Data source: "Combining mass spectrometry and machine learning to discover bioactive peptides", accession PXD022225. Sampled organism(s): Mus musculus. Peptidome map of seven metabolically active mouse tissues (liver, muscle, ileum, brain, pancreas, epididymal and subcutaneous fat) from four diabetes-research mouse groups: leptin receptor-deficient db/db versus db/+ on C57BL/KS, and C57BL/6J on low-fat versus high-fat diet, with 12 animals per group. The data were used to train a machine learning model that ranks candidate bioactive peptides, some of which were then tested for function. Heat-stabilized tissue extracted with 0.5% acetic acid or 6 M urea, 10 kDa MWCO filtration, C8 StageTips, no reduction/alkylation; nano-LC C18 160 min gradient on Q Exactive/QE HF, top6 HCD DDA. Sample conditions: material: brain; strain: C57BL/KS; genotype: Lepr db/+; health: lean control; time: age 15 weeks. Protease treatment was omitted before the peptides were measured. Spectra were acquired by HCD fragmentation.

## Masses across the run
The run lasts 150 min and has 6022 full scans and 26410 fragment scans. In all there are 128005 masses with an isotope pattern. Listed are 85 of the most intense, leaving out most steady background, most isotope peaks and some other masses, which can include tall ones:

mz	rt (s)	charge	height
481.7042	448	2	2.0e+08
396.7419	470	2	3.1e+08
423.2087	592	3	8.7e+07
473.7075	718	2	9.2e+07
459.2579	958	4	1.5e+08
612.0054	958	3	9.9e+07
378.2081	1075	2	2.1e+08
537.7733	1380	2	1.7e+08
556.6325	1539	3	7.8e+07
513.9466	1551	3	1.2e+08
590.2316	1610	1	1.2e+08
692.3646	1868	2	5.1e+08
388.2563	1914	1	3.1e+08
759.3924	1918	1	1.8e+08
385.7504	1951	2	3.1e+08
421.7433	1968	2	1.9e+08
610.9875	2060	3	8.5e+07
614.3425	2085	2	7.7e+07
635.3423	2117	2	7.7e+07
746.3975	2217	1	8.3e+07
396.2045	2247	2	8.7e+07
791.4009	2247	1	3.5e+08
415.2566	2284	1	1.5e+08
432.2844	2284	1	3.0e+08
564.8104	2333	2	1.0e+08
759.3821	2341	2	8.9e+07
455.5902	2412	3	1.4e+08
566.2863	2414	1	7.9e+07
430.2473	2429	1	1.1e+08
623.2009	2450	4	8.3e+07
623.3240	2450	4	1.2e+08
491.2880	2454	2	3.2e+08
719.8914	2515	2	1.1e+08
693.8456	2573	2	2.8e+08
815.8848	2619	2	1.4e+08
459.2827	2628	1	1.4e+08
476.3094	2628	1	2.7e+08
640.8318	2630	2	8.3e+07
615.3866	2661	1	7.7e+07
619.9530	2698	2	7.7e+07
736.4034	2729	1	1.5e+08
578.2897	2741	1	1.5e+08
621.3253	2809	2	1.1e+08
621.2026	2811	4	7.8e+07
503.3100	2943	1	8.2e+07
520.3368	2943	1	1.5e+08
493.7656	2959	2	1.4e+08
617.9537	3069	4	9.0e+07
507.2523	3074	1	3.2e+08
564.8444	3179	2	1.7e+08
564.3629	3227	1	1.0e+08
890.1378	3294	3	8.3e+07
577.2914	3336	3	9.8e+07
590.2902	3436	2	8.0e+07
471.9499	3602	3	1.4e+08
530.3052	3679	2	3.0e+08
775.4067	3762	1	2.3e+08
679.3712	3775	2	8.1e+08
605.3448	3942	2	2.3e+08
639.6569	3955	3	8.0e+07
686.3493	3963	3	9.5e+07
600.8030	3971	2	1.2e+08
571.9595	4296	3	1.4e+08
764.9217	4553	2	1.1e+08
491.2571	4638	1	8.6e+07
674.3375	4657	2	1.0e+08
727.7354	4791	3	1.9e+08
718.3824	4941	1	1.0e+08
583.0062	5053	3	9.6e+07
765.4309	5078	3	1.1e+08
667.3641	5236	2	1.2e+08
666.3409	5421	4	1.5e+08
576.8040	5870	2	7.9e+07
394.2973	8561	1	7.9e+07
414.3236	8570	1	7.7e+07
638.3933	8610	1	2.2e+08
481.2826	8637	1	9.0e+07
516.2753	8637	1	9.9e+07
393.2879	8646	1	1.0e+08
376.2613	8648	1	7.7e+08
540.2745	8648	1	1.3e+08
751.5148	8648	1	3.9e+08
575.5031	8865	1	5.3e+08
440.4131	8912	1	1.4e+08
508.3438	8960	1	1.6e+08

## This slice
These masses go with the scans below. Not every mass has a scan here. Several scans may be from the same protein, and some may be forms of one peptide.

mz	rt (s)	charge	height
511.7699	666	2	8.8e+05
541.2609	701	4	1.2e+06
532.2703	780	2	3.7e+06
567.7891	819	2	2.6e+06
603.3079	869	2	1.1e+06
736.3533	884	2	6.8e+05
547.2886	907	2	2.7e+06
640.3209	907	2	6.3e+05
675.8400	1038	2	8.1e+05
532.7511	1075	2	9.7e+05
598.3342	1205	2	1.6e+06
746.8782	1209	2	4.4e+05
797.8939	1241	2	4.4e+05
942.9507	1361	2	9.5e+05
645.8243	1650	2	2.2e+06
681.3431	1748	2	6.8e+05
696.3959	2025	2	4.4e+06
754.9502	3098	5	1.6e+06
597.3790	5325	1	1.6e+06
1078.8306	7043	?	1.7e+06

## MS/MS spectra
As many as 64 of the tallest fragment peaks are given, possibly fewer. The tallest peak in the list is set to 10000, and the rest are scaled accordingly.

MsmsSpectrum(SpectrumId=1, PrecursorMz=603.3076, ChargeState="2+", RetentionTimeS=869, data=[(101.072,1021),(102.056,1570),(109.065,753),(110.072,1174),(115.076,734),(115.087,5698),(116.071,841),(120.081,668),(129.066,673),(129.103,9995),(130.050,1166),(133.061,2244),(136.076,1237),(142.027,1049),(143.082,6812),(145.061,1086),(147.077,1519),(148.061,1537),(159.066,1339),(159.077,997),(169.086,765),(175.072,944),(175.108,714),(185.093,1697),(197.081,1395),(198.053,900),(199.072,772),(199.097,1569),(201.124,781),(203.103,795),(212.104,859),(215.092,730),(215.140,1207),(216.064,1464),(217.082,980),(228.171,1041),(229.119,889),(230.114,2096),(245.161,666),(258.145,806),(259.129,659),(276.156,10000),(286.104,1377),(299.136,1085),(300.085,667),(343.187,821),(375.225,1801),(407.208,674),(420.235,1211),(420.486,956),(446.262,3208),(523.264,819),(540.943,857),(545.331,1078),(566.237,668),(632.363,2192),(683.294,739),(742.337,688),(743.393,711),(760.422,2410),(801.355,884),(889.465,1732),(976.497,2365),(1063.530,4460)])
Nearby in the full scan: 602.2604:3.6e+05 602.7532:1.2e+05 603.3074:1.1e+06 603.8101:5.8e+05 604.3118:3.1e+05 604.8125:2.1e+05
Hits: {"AASSEQSVAVKE": 0.99}
Ion assignments:
  101.07 immonium Q
  102.06 immonium E
  115.09 a(2)
  130.05 y(1)-H2O
  143.08 b(2)
  147.08 int(SS-CO)
  148.06 y(1)
  159.08 int(AS)
  175.07 int(SS)
  199.07 int(SE-H2O)
  212.10 b(3)-H2O
  217.08 int(SE)
  228.17 int(VK)
  230.11 b(3)
  258.15 y(2)-H2O
  259.13 y(2)-NH3
  276.16 y(2)
  299.14 b(4)-H2O
  375.23 y(3)
  446.26 y(4)
  523.26 y(10)-H2O 2+
  545.33 y(5)
  632.36 y(6)
  742.34 b(8)-H2O
  743.39 y(7)-NH3
  760.42 y(7)
  889.47 y(8)
  976.50 y(9)
  1063.53 y(10)

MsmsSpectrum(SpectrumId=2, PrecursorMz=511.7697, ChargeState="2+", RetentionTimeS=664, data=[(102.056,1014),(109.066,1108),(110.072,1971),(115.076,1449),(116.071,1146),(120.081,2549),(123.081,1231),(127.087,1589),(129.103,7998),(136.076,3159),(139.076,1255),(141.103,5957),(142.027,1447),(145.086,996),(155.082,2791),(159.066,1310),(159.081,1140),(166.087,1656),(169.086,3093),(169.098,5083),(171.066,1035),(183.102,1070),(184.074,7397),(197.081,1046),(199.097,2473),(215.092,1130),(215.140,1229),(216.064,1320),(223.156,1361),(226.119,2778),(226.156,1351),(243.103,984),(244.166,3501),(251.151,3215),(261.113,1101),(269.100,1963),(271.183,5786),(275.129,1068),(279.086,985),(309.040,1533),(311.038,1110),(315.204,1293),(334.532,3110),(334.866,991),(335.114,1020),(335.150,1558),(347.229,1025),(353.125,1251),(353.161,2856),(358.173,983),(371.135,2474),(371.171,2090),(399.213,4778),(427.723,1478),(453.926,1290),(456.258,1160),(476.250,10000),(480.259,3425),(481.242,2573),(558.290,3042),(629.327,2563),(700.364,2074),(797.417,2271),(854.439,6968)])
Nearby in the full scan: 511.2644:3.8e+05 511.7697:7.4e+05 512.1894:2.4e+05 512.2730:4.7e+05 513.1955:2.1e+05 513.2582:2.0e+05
Hits: {"APGPAAGGEAPK": 0.99}
Ion assignments:
  102.06 immonium E
  129.10 y(1)-H2O
  141.10 a(2)
  169.10 b(2)
  226.12 b(3)
  226.16 y(2)-H2O
  244.17 y(2)
  315.20 y(3)
  399.21 y(9) 2+
  427.72 y(10) 2+
  476.25 y(11) 2+
  558.29 y(6)
  629.33 y(7)
  700.36 y(8)
  797.42 y(9)
  854.44 y(10)

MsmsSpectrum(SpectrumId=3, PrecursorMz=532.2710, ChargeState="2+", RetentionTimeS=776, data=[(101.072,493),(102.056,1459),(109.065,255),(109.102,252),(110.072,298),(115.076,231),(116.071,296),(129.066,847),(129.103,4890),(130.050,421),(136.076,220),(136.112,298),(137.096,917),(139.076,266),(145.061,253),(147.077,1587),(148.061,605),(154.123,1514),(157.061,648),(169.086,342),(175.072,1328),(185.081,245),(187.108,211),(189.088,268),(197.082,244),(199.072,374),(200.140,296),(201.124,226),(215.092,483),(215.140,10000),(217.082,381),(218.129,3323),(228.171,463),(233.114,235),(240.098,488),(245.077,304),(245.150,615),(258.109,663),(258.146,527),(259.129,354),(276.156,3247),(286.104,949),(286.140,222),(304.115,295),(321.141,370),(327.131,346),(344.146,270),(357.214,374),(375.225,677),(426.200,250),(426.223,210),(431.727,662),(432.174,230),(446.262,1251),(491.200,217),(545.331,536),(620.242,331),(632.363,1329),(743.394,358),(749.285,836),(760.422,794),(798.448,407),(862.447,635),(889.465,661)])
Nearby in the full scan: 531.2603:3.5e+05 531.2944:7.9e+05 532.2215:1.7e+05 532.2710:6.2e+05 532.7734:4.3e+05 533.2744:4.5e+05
Compared with scan 1, this peptide measures about 142.07 Da lighter. Recurring here: that scan's y(1), y(2), y(3), y(4), y(5), y(6), y(7) and y(8).
Hits: {"SSEQSVAVKE": 0.99}
Ion assignments:
  101.07 immonium Q
  102.06 immonium E
  130.05 y(1)-H2O
  147.08 a(2)
  148.06 y(1)
  157.06 b(2)-H2O
  175.07 b(2)
  258.15 y(2)-H2O
  259.13 y(2)-NH3
  276.16 y(2)
  286.10 b(3)-H2O
  304.12 b(3)
  357.21 y(3)-H2O
  375.23 y(3)
  432.17 b(4)
  446.26 y(4)
  545.33 y(5)
  632.36 y(6)
  743.39 y(7)-NH3
  760.42 y(7)
  889.47 y(8)

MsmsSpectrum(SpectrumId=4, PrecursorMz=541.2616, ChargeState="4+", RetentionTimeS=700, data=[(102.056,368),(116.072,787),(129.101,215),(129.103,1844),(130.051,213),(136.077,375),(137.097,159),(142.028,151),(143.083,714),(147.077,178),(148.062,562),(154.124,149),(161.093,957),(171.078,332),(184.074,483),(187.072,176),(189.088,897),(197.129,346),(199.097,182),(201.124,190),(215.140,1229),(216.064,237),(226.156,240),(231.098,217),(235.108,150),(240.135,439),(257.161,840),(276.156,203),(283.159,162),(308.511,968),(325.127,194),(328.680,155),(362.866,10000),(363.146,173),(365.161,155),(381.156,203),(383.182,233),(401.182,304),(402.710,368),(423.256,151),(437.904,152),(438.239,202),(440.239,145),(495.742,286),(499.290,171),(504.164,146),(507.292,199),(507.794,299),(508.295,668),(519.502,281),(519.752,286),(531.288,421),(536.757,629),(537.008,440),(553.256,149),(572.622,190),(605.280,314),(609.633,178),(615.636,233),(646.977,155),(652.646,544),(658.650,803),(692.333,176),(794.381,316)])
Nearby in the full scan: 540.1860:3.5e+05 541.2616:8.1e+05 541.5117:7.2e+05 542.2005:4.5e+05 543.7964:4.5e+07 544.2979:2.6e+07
Hits: {"STEEKPKDAADGEAKAEEKE": 0.99}
Ion assignments:
  102.06 immonium E
  130.05 y(1)-H2O
  148.06 y(1)
  161.09 a(2)
  171.08 b(2)-H2O
  189.09 b(2)
  276.16 y(2)
  402.71 y(7) 2+
  495.74 y(9) 2+
  519.50 y(19) 4+
  519.75 y(19) 4+ 13C
  536.76 prec-H2O 4+
  537.01 prec-NH3 4+
  553.26 y(10) 2+
  572.62 y(16) 3+
  605.28 y(5)
  615.64 y(17) 3+
  658.65 y(18) 3+
  692.33 y(19) 3+
  794.38 y(15) 2+

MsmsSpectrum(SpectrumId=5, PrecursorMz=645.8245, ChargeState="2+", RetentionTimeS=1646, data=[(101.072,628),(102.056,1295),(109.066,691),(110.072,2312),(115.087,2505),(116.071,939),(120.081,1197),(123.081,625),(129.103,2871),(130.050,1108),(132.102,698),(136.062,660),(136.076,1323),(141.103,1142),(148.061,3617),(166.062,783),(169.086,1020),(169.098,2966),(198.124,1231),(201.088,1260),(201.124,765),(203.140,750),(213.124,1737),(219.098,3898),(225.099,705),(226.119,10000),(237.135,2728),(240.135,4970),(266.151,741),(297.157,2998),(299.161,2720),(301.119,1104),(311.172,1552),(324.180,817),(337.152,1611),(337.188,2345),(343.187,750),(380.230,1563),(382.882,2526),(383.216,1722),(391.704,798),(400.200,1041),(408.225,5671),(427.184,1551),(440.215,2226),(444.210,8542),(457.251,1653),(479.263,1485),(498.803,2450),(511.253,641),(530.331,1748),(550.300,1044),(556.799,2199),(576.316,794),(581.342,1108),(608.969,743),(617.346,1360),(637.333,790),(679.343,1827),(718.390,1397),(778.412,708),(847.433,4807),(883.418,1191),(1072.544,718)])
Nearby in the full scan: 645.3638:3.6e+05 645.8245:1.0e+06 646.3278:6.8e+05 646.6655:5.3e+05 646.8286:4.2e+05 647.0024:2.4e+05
Hits: {"PAPAAPAAAEPQAE": 0.99}
Ion assignments:
  101.07 immonium Q
  102.06 immonium E
  130.05 y(1)-H2O
  141.10 a(2)
  148.06 y(1)
  169.10 b(2)
  201.09 y(2)-H2O
  219.10 y(2)
  240.14 int(APA)
  266.15 b(3)
  297.16 int(PQA)
  311.17 int(APAA)
  337.19 b(4)
  380.23 a(5)
  408.23 b(5)
  427.18 y(4)-NH3
  440.22 int(PAAAE)
  444.21 y(4)
  479.26 int(PAAPAA)
  576.32 b(7)
  718.39 b(9)
  847.43 b(10)
  883.42 y(9)
  1072.54 b(12)

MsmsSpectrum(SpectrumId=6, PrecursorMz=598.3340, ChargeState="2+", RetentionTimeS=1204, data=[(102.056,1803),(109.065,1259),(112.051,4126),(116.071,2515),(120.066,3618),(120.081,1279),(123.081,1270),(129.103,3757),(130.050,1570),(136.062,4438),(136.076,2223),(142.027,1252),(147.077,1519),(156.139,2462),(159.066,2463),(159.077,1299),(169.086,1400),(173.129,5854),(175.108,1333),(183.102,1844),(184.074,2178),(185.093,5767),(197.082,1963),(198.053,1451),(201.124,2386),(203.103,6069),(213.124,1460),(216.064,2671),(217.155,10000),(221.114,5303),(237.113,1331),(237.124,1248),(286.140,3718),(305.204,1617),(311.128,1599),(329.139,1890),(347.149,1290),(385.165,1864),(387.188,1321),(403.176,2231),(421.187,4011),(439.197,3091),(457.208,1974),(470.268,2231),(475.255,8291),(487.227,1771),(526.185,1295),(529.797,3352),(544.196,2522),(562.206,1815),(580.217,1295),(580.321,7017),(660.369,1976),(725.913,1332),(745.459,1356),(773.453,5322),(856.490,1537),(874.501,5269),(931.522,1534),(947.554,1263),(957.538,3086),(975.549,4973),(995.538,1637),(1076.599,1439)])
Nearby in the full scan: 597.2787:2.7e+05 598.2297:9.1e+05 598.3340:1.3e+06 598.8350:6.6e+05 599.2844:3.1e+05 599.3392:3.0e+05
Hits: {"TVTRTTITTTT": 0.99}
Ion assignments:
  102.06 y(1)-H2O
  120.07 y(1)
  173.13 a(2)
  201.12 b(2)
  203.10 y(2)-H2O
  221.11 y(2)
  529.80 b(10)-H2O 2+
  660.37 b(6)
  745.46 a(7)
  773.45 b(7)
  856.49 b(8)-H2O
  874.50 b(8)
  947.55 a(9)
  957.54 b(9)-H2O
  975.55 b(9)
  995.54 y(9)
  1076.60 b(10)

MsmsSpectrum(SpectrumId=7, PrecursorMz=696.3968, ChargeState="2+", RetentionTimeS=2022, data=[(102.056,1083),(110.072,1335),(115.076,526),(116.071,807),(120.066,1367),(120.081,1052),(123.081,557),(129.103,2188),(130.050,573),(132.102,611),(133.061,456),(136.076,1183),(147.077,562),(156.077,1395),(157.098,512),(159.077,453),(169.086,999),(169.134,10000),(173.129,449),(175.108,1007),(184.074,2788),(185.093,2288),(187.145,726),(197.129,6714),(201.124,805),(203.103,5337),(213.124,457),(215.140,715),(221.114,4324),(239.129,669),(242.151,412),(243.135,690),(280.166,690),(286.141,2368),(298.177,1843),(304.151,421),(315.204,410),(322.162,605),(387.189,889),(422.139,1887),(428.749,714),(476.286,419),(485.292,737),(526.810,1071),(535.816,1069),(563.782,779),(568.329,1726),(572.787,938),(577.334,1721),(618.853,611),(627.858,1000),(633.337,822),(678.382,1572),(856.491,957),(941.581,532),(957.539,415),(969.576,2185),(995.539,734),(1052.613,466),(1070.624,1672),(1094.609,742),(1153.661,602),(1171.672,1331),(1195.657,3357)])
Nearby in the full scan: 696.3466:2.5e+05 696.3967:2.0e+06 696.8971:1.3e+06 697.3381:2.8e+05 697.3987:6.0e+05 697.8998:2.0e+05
Against scan 6, the neutral mass is about 196.13 Da heavier. Recurring here: scan 6's y(1), y(2) and y(9). Shifted by that mass: scan 6's b(6) to 856.49 (b(8) here), b(7) to 969.58 (b(9) here), b(8) to 1070.62 (b(10) here), b(9) to 1171.67 (b(11) here).
Hits: {"PVTVTRTTITTTT": 0.99}
Ion assignments:
  102.06 y(1)-H2O
  120.07 y(1)
  169.13 a(2)
  173.13 int(VT-CO)
  187.15 int(TI-CO)
  197.13 b(2)
  201.12 int(VT)
  203.10 y(2)-H2O
  215.14 int(TI)
  221.11 y(2)
  280.17 b(3)-H2O
  298.18 b(3)
  304.15 y(3)-H2O
  322.16 y(3)
  428.75 b(8) 2+
  476.29 b(9)-H2O 2+
  485.29 b(9) 2+
  526.81 b(10)-H2O 2+
  535.82 b(10) 2+
  577.33 b(11)-H2O 2+
  627.86 b(12)-H2O 2+
  856.49 b(8)
  941.58 a(9)
  969.58 b(9)
  995.54 y(9)
  1052.61 b(10)-H2O
  1070.62 b(10)
  1094.61 y(10)
  1153.66 b(11)-H2O
  1171.67 b(11)
  1195.66 y(11)

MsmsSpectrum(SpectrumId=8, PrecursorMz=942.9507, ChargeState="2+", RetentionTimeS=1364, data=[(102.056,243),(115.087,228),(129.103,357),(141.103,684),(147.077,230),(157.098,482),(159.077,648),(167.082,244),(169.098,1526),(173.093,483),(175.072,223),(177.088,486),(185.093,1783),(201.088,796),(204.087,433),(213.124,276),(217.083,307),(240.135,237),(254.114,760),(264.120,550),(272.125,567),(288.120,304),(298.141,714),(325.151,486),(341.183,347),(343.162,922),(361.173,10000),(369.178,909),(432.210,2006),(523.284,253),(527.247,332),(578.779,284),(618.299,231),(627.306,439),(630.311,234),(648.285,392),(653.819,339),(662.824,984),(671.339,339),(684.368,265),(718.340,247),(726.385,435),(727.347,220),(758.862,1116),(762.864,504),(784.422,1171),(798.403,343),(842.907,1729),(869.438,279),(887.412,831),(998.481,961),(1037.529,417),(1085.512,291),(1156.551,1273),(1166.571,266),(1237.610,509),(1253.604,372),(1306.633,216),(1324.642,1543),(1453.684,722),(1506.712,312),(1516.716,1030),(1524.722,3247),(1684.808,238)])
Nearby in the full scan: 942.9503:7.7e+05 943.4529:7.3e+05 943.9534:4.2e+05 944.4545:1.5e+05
Hits: {"AEPAPSSKETPAASEAPSSA": 0.98}
Ion assignments:
  102.06 immonium E
  141.10 int(PA-CO)
  147.08 int(SS-CO)
  157.10 int(PS-CO)
  159.08 y(2)-H2O
  167.08 int(PS-H2O)
  169.10 int(PA)
  173.09 a(2)
  175.07 int(SS)
  177.09 y(2)
  185.09 int(PS)
  201.09 b(2)
  217.08 int(SE)
  240.14 int(PAA)
  254.11 int(PSS-H2O)
  264.12 y(3)
  272.13 int(PSS)
  288.12 int(ASE)
  298.14 b(3)
  341.18 a(4)
  343.16 y(4)-H2O
  361.17 y(4)
  369.18 b(4)
  432.21 y(5)
  527.25 int(PAASEA)
  630.31 int(PSSKET)
  648.29 y(7)
  653.82 b(14)-H2O 2+
  662.82 b(14) 2+
  718.34 b(15)-H2O 2+
  727.35 b(15) 2+
  758.86 y(16) 2+
  762.86 b(16) 2+
  842.91 y(18) 2+
  887.41 y(10)
  998.48 b(10)
  1166.57 b(12)
  1237.61 b(13)
  1306.63 b(14)-H2O
  1324.64 b(14)
  1453.68 b(15)
  1506.71 b(16)-H2O
  1516.72 y(16)
  1524.72 b(16)
  1684.81 y(18)

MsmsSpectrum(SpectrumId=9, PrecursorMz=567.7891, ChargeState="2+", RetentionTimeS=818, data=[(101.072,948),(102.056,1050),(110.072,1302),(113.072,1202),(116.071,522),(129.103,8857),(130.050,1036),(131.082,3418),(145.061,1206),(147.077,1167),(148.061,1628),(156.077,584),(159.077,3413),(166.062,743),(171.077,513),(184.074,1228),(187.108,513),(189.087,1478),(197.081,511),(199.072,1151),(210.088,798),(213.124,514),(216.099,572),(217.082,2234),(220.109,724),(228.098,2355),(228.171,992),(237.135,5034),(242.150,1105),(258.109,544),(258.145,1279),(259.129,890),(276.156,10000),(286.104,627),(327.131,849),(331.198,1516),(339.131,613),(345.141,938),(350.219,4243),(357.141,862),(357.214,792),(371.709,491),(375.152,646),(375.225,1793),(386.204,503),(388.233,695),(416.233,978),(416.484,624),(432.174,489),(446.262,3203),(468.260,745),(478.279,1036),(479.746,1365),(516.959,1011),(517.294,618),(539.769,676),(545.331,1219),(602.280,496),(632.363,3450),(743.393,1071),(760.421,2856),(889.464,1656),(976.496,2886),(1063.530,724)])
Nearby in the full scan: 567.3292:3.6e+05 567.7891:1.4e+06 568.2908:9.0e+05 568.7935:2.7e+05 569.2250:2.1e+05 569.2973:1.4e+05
Against scan 3, this peptide measures about 71.04 Da heavier. Recurring here: that scan's y(1), y(2), y(3), y(4), y(5), y(6), y(7) and y(8). Moved by the same mass: scan 3's b(3) to 375.15 (b(4) here).
Hits: {"ASSEQSVAVKE": 0.99}
Ion assignments:
  101.07 immonium Q
  102.06 immonium E
  130.05 y(1)-H2O
  131.08 a(2)
  148.06 y(1)
  159.08 b(2)
  187.11 int(SV)
  189.09 int(SE-CO)
  199.07 int(SE-H2O)
  216.10 int(QS)
  217.08 int(SE)
  228.10 b(3)-H2O
  228.17 int(VK)
  258.11 int(EQ)
  258.15 y(2)-H2O
  259.13 y(2)-NH3
  276.16 y(2)
  327.13 int(SEQ-H2O)
  345.14 int(SEQ)
  357.14 b(4)-H2O
  357.21 y(3)-H2O
  371.71 y(7)-H2O 2+
  375.15 b(4)
  375.23 y(3)
  386.20 int(QSVA)
  432.17 int(SSEQ)
  446.26 y(4)
  479.75 y(9)-H2O 2+
  545.33 y(5)
  632.36 y(6)
  743.39 y(7)-NH3
  760.42 y(7)
  889.46 y(8)
  976.50 y(9)
  1063.53 y(10)

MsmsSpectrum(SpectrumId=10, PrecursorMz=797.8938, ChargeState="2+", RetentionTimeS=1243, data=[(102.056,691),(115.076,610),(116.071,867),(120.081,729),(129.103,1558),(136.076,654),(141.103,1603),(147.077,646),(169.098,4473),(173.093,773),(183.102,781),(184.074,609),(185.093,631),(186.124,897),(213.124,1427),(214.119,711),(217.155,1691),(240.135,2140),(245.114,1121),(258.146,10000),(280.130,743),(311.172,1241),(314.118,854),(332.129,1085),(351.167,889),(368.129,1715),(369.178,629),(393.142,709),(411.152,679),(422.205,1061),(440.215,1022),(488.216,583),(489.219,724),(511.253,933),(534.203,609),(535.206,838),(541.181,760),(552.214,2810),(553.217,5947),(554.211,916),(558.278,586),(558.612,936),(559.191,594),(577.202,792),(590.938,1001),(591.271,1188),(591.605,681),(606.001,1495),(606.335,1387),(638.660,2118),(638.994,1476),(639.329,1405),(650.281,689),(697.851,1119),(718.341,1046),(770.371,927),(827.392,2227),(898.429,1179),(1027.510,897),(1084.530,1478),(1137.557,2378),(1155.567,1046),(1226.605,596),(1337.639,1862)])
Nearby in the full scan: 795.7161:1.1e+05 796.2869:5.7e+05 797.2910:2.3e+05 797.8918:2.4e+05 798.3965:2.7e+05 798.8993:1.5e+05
Hits: {"EAPAAAGPEAKSDAAPAA": 0.90}
Ion assignments:
  102.06 a(1)
  173.09 a(2)
  214.12 int(AAA)
  240.14 y(3)-H2O
  258.15 y(3)
  280.13 b(3)-H2O
  311.17 y(4)-H2O
  351.17 b(4)-H2O
  369.18 b(4)
  422.21 b(5)-H2O
  440.22 b(5)
  511.25 b(6)
  697.85 y(16) 2+
  1027.51 y(11)
  1084.53 y(12)
  1137.56 y(13)-H2O
  1155.57 y(13)
  1226.61 y(14)
  1337.64 b(15)

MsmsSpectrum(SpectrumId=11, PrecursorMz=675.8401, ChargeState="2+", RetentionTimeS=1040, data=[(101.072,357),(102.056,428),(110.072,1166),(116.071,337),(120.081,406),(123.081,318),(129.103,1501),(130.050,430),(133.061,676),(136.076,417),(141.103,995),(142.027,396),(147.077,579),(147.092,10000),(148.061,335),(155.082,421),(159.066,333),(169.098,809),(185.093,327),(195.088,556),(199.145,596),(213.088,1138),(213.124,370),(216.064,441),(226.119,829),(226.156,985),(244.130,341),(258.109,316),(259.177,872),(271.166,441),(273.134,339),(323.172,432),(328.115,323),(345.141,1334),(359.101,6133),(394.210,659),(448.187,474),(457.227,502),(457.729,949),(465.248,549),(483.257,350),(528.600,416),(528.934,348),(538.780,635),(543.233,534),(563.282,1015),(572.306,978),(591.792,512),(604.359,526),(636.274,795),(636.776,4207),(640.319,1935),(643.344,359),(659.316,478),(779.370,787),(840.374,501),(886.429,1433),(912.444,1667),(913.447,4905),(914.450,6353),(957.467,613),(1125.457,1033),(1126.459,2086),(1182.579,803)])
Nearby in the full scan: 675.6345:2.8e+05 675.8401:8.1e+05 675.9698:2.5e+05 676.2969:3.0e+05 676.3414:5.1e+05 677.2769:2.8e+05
Compared with scan 2, the neutral mass is about 328.14 Da heavier. The peaks in common include that scan's b(2) and b(3). Moved by the same mass, divided by the ion's charge: that scan's y(2) to 572.31 (y(6) here), y(3) to 643.34 (y(7) here), y(6) to 886.43 (y(10) here), y(7) to 957.47 (y(11) here), y(9) 2+ to 563.28 (y(13) 2+ here).
Hits: {"APGPAAGGEAPKAGEA": 0.98}
Ion assignments:
  102.06 immonium E
  141.10 a(2)
  169.10 b(2)
  226.12 b(3)
  258.11 y(3)-H2O
  323.17 b(4)
  394.21 b(5)
  465.25 b(6)
  563.28 y(13) 2+
  572.31 y(6)
  591.79 y(14) 2+
  640.32 y(15) 2+
  643.34 y(7)
  779.37 b(10)
  886.43 y(10)
  957.47 y(11)
  1182.58 y(14)

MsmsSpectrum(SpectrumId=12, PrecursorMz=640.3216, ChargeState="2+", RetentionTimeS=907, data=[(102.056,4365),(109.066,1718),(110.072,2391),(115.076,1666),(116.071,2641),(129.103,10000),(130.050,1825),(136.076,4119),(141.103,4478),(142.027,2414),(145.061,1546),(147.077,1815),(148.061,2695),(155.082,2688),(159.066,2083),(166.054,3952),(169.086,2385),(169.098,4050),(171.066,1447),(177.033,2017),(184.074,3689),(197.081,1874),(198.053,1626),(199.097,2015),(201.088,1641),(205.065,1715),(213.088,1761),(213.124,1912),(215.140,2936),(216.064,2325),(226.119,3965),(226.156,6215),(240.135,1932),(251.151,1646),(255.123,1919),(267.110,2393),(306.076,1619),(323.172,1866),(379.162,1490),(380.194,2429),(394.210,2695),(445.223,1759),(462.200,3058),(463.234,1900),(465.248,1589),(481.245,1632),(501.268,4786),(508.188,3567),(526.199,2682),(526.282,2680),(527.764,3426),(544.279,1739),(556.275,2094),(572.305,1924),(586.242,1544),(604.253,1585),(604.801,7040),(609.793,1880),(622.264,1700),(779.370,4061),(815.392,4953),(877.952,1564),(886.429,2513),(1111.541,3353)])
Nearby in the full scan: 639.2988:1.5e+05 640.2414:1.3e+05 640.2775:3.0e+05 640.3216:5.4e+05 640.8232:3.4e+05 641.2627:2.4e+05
Compared with scan 11, the neutral mass is about 71.04 Da lighter. The peaks in common include scan 11's b(2), b(3), b(4), b(5), b(6) and b(10). Shifted by that mass, divided by the ion's charge: scan 11's y(6) to 501.27 (y(5) here), y(7) to 572.31 (y(6) here), y(10) to 815.39 (y(9) here), y(11) to 886.43 (y(10) here), y(13) 2+ to 527.76 (y(12) 2+ here).
Hits: {"APGPAAGGEAPKAGE": 0.99}
Ion assignments:
  102.06 immonium E
  130.05 y(1)-H2O
  141.10 a(2)
  148.06 y(1)
  169.10 b(2)
  226.12 b(3)
  240.14 int(PAA)
  323.17 b(4)
  394.21 b(5)
  465.25 b(6)
  501.27 y(5)
  527.76 y(12) 2+
  556.28 y(13) 2+
  572.31 y(6)
  604.80 y(14) 2+
  779.37 b(10)
  815.39 y(9)
  886.43 y(10)
  1111.54 y(13)

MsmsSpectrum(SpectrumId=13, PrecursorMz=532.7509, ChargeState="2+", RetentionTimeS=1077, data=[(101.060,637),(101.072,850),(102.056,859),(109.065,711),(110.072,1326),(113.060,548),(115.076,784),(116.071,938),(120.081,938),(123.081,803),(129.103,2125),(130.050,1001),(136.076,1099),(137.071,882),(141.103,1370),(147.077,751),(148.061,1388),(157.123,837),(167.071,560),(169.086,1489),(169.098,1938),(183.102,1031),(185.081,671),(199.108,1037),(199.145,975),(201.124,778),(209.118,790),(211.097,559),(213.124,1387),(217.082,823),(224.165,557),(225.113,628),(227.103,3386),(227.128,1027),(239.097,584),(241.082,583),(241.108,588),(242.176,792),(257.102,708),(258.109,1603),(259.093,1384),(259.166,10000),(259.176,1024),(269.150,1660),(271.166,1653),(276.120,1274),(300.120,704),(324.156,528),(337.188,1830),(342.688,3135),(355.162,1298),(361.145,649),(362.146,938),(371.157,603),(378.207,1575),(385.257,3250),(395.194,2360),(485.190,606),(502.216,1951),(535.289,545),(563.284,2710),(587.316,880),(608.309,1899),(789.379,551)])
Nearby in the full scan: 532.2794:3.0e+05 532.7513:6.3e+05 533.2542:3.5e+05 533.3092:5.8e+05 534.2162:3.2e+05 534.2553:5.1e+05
Hits: {"PEPAPAPEQE": 0.99}
Ion assignments:
  101.07 immonium Q
  102.06 immonium E
  130.05 y(1)-H2O
  148.06 y(1)
  199.11 a(2)
  227.10 b(2)
  258.11 y(2)-H2O
  259.09 y(2)-NH3
  276.12 y(2)
  324.16 b(3)
  337.19 int(PAPA)
  355.16 int(PEQ)
  395.19 b(4)
  485.19 y(4)-NH3
  502.22 y(4)
  535.29 a(6)
  563.28 b(6)
  789.38 b(8)

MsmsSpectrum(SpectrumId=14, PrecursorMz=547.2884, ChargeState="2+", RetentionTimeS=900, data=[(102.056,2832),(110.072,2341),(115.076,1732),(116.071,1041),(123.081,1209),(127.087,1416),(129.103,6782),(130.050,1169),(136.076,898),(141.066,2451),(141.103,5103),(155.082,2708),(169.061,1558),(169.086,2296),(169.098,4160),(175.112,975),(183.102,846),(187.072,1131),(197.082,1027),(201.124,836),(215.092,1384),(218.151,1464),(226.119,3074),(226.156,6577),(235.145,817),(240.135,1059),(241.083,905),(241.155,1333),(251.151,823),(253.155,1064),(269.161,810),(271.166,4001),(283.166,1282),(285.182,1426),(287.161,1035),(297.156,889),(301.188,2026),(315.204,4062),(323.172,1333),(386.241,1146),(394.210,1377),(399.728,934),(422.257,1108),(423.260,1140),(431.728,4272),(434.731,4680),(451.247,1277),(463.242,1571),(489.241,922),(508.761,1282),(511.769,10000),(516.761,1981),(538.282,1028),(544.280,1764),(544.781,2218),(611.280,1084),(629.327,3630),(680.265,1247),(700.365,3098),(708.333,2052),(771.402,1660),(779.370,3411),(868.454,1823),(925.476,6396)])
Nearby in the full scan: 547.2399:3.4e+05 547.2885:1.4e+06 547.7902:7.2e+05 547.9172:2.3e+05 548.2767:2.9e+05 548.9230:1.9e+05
Against scan 2, the neutral mass is about 71.04 Da heavier. The peaks in common include scan 2's b(2) and b(3). Moved by the same mass: scan 2's y(2) to 315.20 (y(3) here), y(3) to 386.24 (y(4) here), y(6) to 629.33 (y(7) here), y(7) to 700.37 (y(8) here), y(8) to 771.40 (y(9) here).
Hits: {"APGPAAGGEAPKA": 0.99}
Ion assignments:
  102.06 immonium E
  127.09 int(PG-CO)
  141.10 a(2)
  155.08 int(PG)
  169.06 int(GE-H2O)
  169.10 b(2)
  187.07 int(GE)
  201.12 y(2)-NH3
  218.15 y(2)
  226.12 b(3)
  226.16 int(PK)
  240.14 int(PAA)
  297.16 int(GPAA)
  315.20 y(3)
  323.17 b(4)
  386.24 y(4)
  394.21 b(5)
  434.73 y(10) 2+
  463.24 y(11) 2+
  511.77 y(12) 2+
  538.28 prec-H2O 2+
  629.33 y(7)
  700.37 y(8)
  708.33 b(9)
  771.40 y(9)
  779.37 b(10)
  868.45 y(10)
  925.48 y(11)

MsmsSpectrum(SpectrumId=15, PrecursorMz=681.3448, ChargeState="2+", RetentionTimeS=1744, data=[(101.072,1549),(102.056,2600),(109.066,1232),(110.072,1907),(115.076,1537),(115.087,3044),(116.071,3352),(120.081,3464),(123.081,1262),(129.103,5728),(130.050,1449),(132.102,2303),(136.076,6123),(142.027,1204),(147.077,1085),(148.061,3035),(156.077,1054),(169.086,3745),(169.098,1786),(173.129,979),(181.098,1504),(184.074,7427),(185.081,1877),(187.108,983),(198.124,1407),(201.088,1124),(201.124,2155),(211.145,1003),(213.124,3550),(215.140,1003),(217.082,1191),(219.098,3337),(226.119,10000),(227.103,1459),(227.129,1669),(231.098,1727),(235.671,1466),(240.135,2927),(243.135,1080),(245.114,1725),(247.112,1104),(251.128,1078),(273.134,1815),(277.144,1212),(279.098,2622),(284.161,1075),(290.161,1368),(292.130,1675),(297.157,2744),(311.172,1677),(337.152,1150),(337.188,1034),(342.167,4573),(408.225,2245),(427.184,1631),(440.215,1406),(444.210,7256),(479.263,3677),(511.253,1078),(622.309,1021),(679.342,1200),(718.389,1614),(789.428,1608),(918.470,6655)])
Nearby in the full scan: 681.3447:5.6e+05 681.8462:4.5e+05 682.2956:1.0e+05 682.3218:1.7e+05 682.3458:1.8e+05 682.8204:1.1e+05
Relative to scan 5, the neutral mass is about 71.04 Da heavier. Shared peaks include that scan's y(1), y(2) and y(4). Moved by the same mass: scan 5's b(2) to 240.14 (b(3) here), b(3) to 337.19 (b(4) here), b(4) to 408.23 (b(5) here), b(5) to 479.26 (b(6) here), b(9) to 789.43 (b(10) here).
Hits: {"APAPAAPAAAEPQAE": 0.99}
Ion assignments:
  101.07 immonium Q
  102.06 immonium E
  130.05 y(1)-H2O
  148.06 y(1)
  169.10 b(2)
  201.09 y(2)-H2O
  219.10 y(2)
  240.14 b(3)
  297.16 int(PQA)
  311.17 int(APAA)
  337.19 b(4)
  408.23 b(5)
  427.18 y(4)-NH3
  440.22 int(PAAAE)
  444.21 y(4)
  479.26 b(6)
  718.39 b(9)
  789.43 b(10)
  918.47 b(11)

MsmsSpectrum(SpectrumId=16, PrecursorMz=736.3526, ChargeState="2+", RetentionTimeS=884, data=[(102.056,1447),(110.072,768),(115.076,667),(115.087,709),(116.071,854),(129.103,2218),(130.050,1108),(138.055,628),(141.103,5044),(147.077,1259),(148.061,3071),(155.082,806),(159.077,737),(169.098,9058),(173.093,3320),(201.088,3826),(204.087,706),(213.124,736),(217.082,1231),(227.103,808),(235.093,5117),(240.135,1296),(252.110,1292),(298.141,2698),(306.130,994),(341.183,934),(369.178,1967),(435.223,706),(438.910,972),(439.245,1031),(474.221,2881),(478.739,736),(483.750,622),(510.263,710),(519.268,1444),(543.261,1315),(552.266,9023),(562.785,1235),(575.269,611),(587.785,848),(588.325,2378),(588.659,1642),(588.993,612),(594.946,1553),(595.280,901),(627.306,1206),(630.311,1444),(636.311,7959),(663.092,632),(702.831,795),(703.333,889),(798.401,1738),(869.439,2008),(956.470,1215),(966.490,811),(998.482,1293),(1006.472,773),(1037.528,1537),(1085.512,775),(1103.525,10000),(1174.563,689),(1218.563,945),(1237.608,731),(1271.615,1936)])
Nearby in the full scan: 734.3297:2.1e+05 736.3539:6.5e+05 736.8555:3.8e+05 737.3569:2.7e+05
Compared with scan 8, the neutral mass is about 413.20 Da lighter. Recurring here: scan 8's b(2), b(3), b(4), b(10) and b(13). Moved by the same mass, divided by the ion's charge: that scan's y(7) to 235.09 (y(2) here), y(10) to 474.22 (y(5) here), y(16) to 1103.53 (y(11) here), y(16) 2+ to 552.27 (y(11) 2+ here), y(18) to 1271.62 (y(13) here).
Hits: {"AEPAPSSKETPAASE": 0.99}
Ion assignments:
  102.06 immonium E
  130.05 y(1)-H2O
  141.10 int(PA-CO)
  148.06 y(1)
  159.08 int(AS)
  169.10 int(PA)
  173.09 a(2)
  201.09 b(2)
  217.08 y(2)-H2O
  227.10 int(EP)
  235.09 y(2)
  240.14 int(PAA)
  298.14 b(3)
  306.13 y(3)
  341.18 a(4)
  369.18 b(4)
  474.22 y(5)
  543.26 y(11)-H2O 2+
  552.27 y(11) 2+
  575.27 y(6)
  587.79 y(12) 2+
  627.31 y(13)-H2O 2+
  630.31 int(PSSKET)
  636.31 y(13) 2+
  998.48 b(10)
  1006.47 y(10)
  1085.51 y(11)-H2O
  1103.53 y(11)
  1174.56 y(12)
  1237.61 b(13)
  1271.62 y(13)

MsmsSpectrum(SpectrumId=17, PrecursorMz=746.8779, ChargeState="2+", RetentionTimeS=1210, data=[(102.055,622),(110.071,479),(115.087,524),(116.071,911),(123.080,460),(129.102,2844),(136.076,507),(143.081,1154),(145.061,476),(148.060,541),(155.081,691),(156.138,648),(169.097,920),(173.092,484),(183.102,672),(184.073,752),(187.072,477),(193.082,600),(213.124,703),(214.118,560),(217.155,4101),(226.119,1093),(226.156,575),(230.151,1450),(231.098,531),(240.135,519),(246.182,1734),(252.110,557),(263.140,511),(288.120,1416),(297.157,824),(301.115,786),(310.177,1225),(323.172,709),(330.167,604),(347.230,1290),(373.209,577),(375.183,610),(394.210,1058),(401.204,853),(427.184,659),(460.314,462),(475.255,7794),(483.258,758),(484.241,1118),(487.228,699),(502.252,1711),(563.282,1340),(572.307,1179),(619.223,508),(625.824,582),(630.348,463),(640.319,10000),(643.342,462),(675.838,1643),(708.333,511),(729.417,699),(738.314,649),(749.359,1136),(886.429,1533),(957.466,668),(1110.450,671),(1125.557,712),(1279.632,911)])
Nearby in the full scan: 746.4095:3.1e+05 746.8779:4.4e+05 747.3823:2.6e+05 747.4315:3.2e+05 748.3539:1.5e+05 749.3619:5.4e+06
Against scan 11, the neutral mass is about 142.08 Da heavier. The peaks in common include that scan's y(6), y(7), y(10), y(11), y(13) 2+ and y(15) 2+.
Hits: {"AAAPGPAAGGEAPKAGEA": 0.90}
Ion assignments:
  102.06 immonium E
  115.09 a(2)
  143.08 b(2)
  214.12 b(3)
  226.12 int(APG)
  240.14 int(AAP)
  297.16 int(AAPG)
  323.17 int(APGP)
  394.21 int(PGPAA)
  475.26 y(5)
  483.26 int(PKAGE)
  563.28 y(13) 2+
  572.31 y(6)
  640.32 y(15) 2+
  643.34 y(7)
  675.84 y(16) 2+
  886.43 y(10)
  957.47 y(11)
  1125.56 y(13)
  1279.63 y(15)

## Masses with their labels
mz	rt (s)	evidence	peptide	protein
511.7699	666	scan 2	APGPAAGGEAPK	Basp1
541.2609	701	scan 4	STEEKPKDAADGEAKAEEKE	Basp1
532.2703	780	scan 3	SSEQSVAVKE	Basp1
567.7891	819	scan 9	ASSEQSVAVKE	Basp1
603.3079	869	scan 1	AASSEQSVAVKE	Basp1
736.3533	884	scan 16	AEPAPSSKETPAASE	Basp1
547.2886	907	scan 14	APGPAAGGEAPKA	Basp1
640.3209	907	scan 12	APGPAAGGEAPKAGE	Basp1
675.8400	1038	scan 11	APGPAAGGEAPKAGEA	Basp1
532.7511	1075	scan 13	PEPAPAPEQE	Basp1
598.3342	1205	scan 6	TVTRTTITTTT	Myadm
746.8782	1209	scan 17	AAAPGPAAGGEAPKAGEA	Basp1
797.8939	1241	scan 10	EAPAAAGPEAKSDAAPAA	Basp1
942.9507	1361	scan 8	AEPAPSSKETPAASEAPSSA	Basp1
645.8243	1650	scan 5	PAPAAPAAAEPQAE	Basp1
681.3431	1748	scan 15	APAPAAPAAAEPQAE	Basp1
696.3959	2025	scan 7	PVTVTRTTITTTT	Myadm
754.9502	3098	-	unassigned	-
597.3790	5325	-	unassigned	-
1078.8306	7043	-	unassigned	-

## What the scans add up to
- Scans 1, 2, 3, 4, 5, 8, 9, 10, 11, 12, 13, 14, 15, 16 and 17: 15 peptides of Brain acid soluble protein 1 (Basp1, Q91XV3). These scans cover residues 54-73, 100-127, 149-166, 174-193, 196-210 and 215-226 of its 226 residues.
- Scans 6 and 7: 2 peptides of Myeloid-associated differentiation marker (Myadm, O35682). These scans cover residues 2-14 of its 320 residues.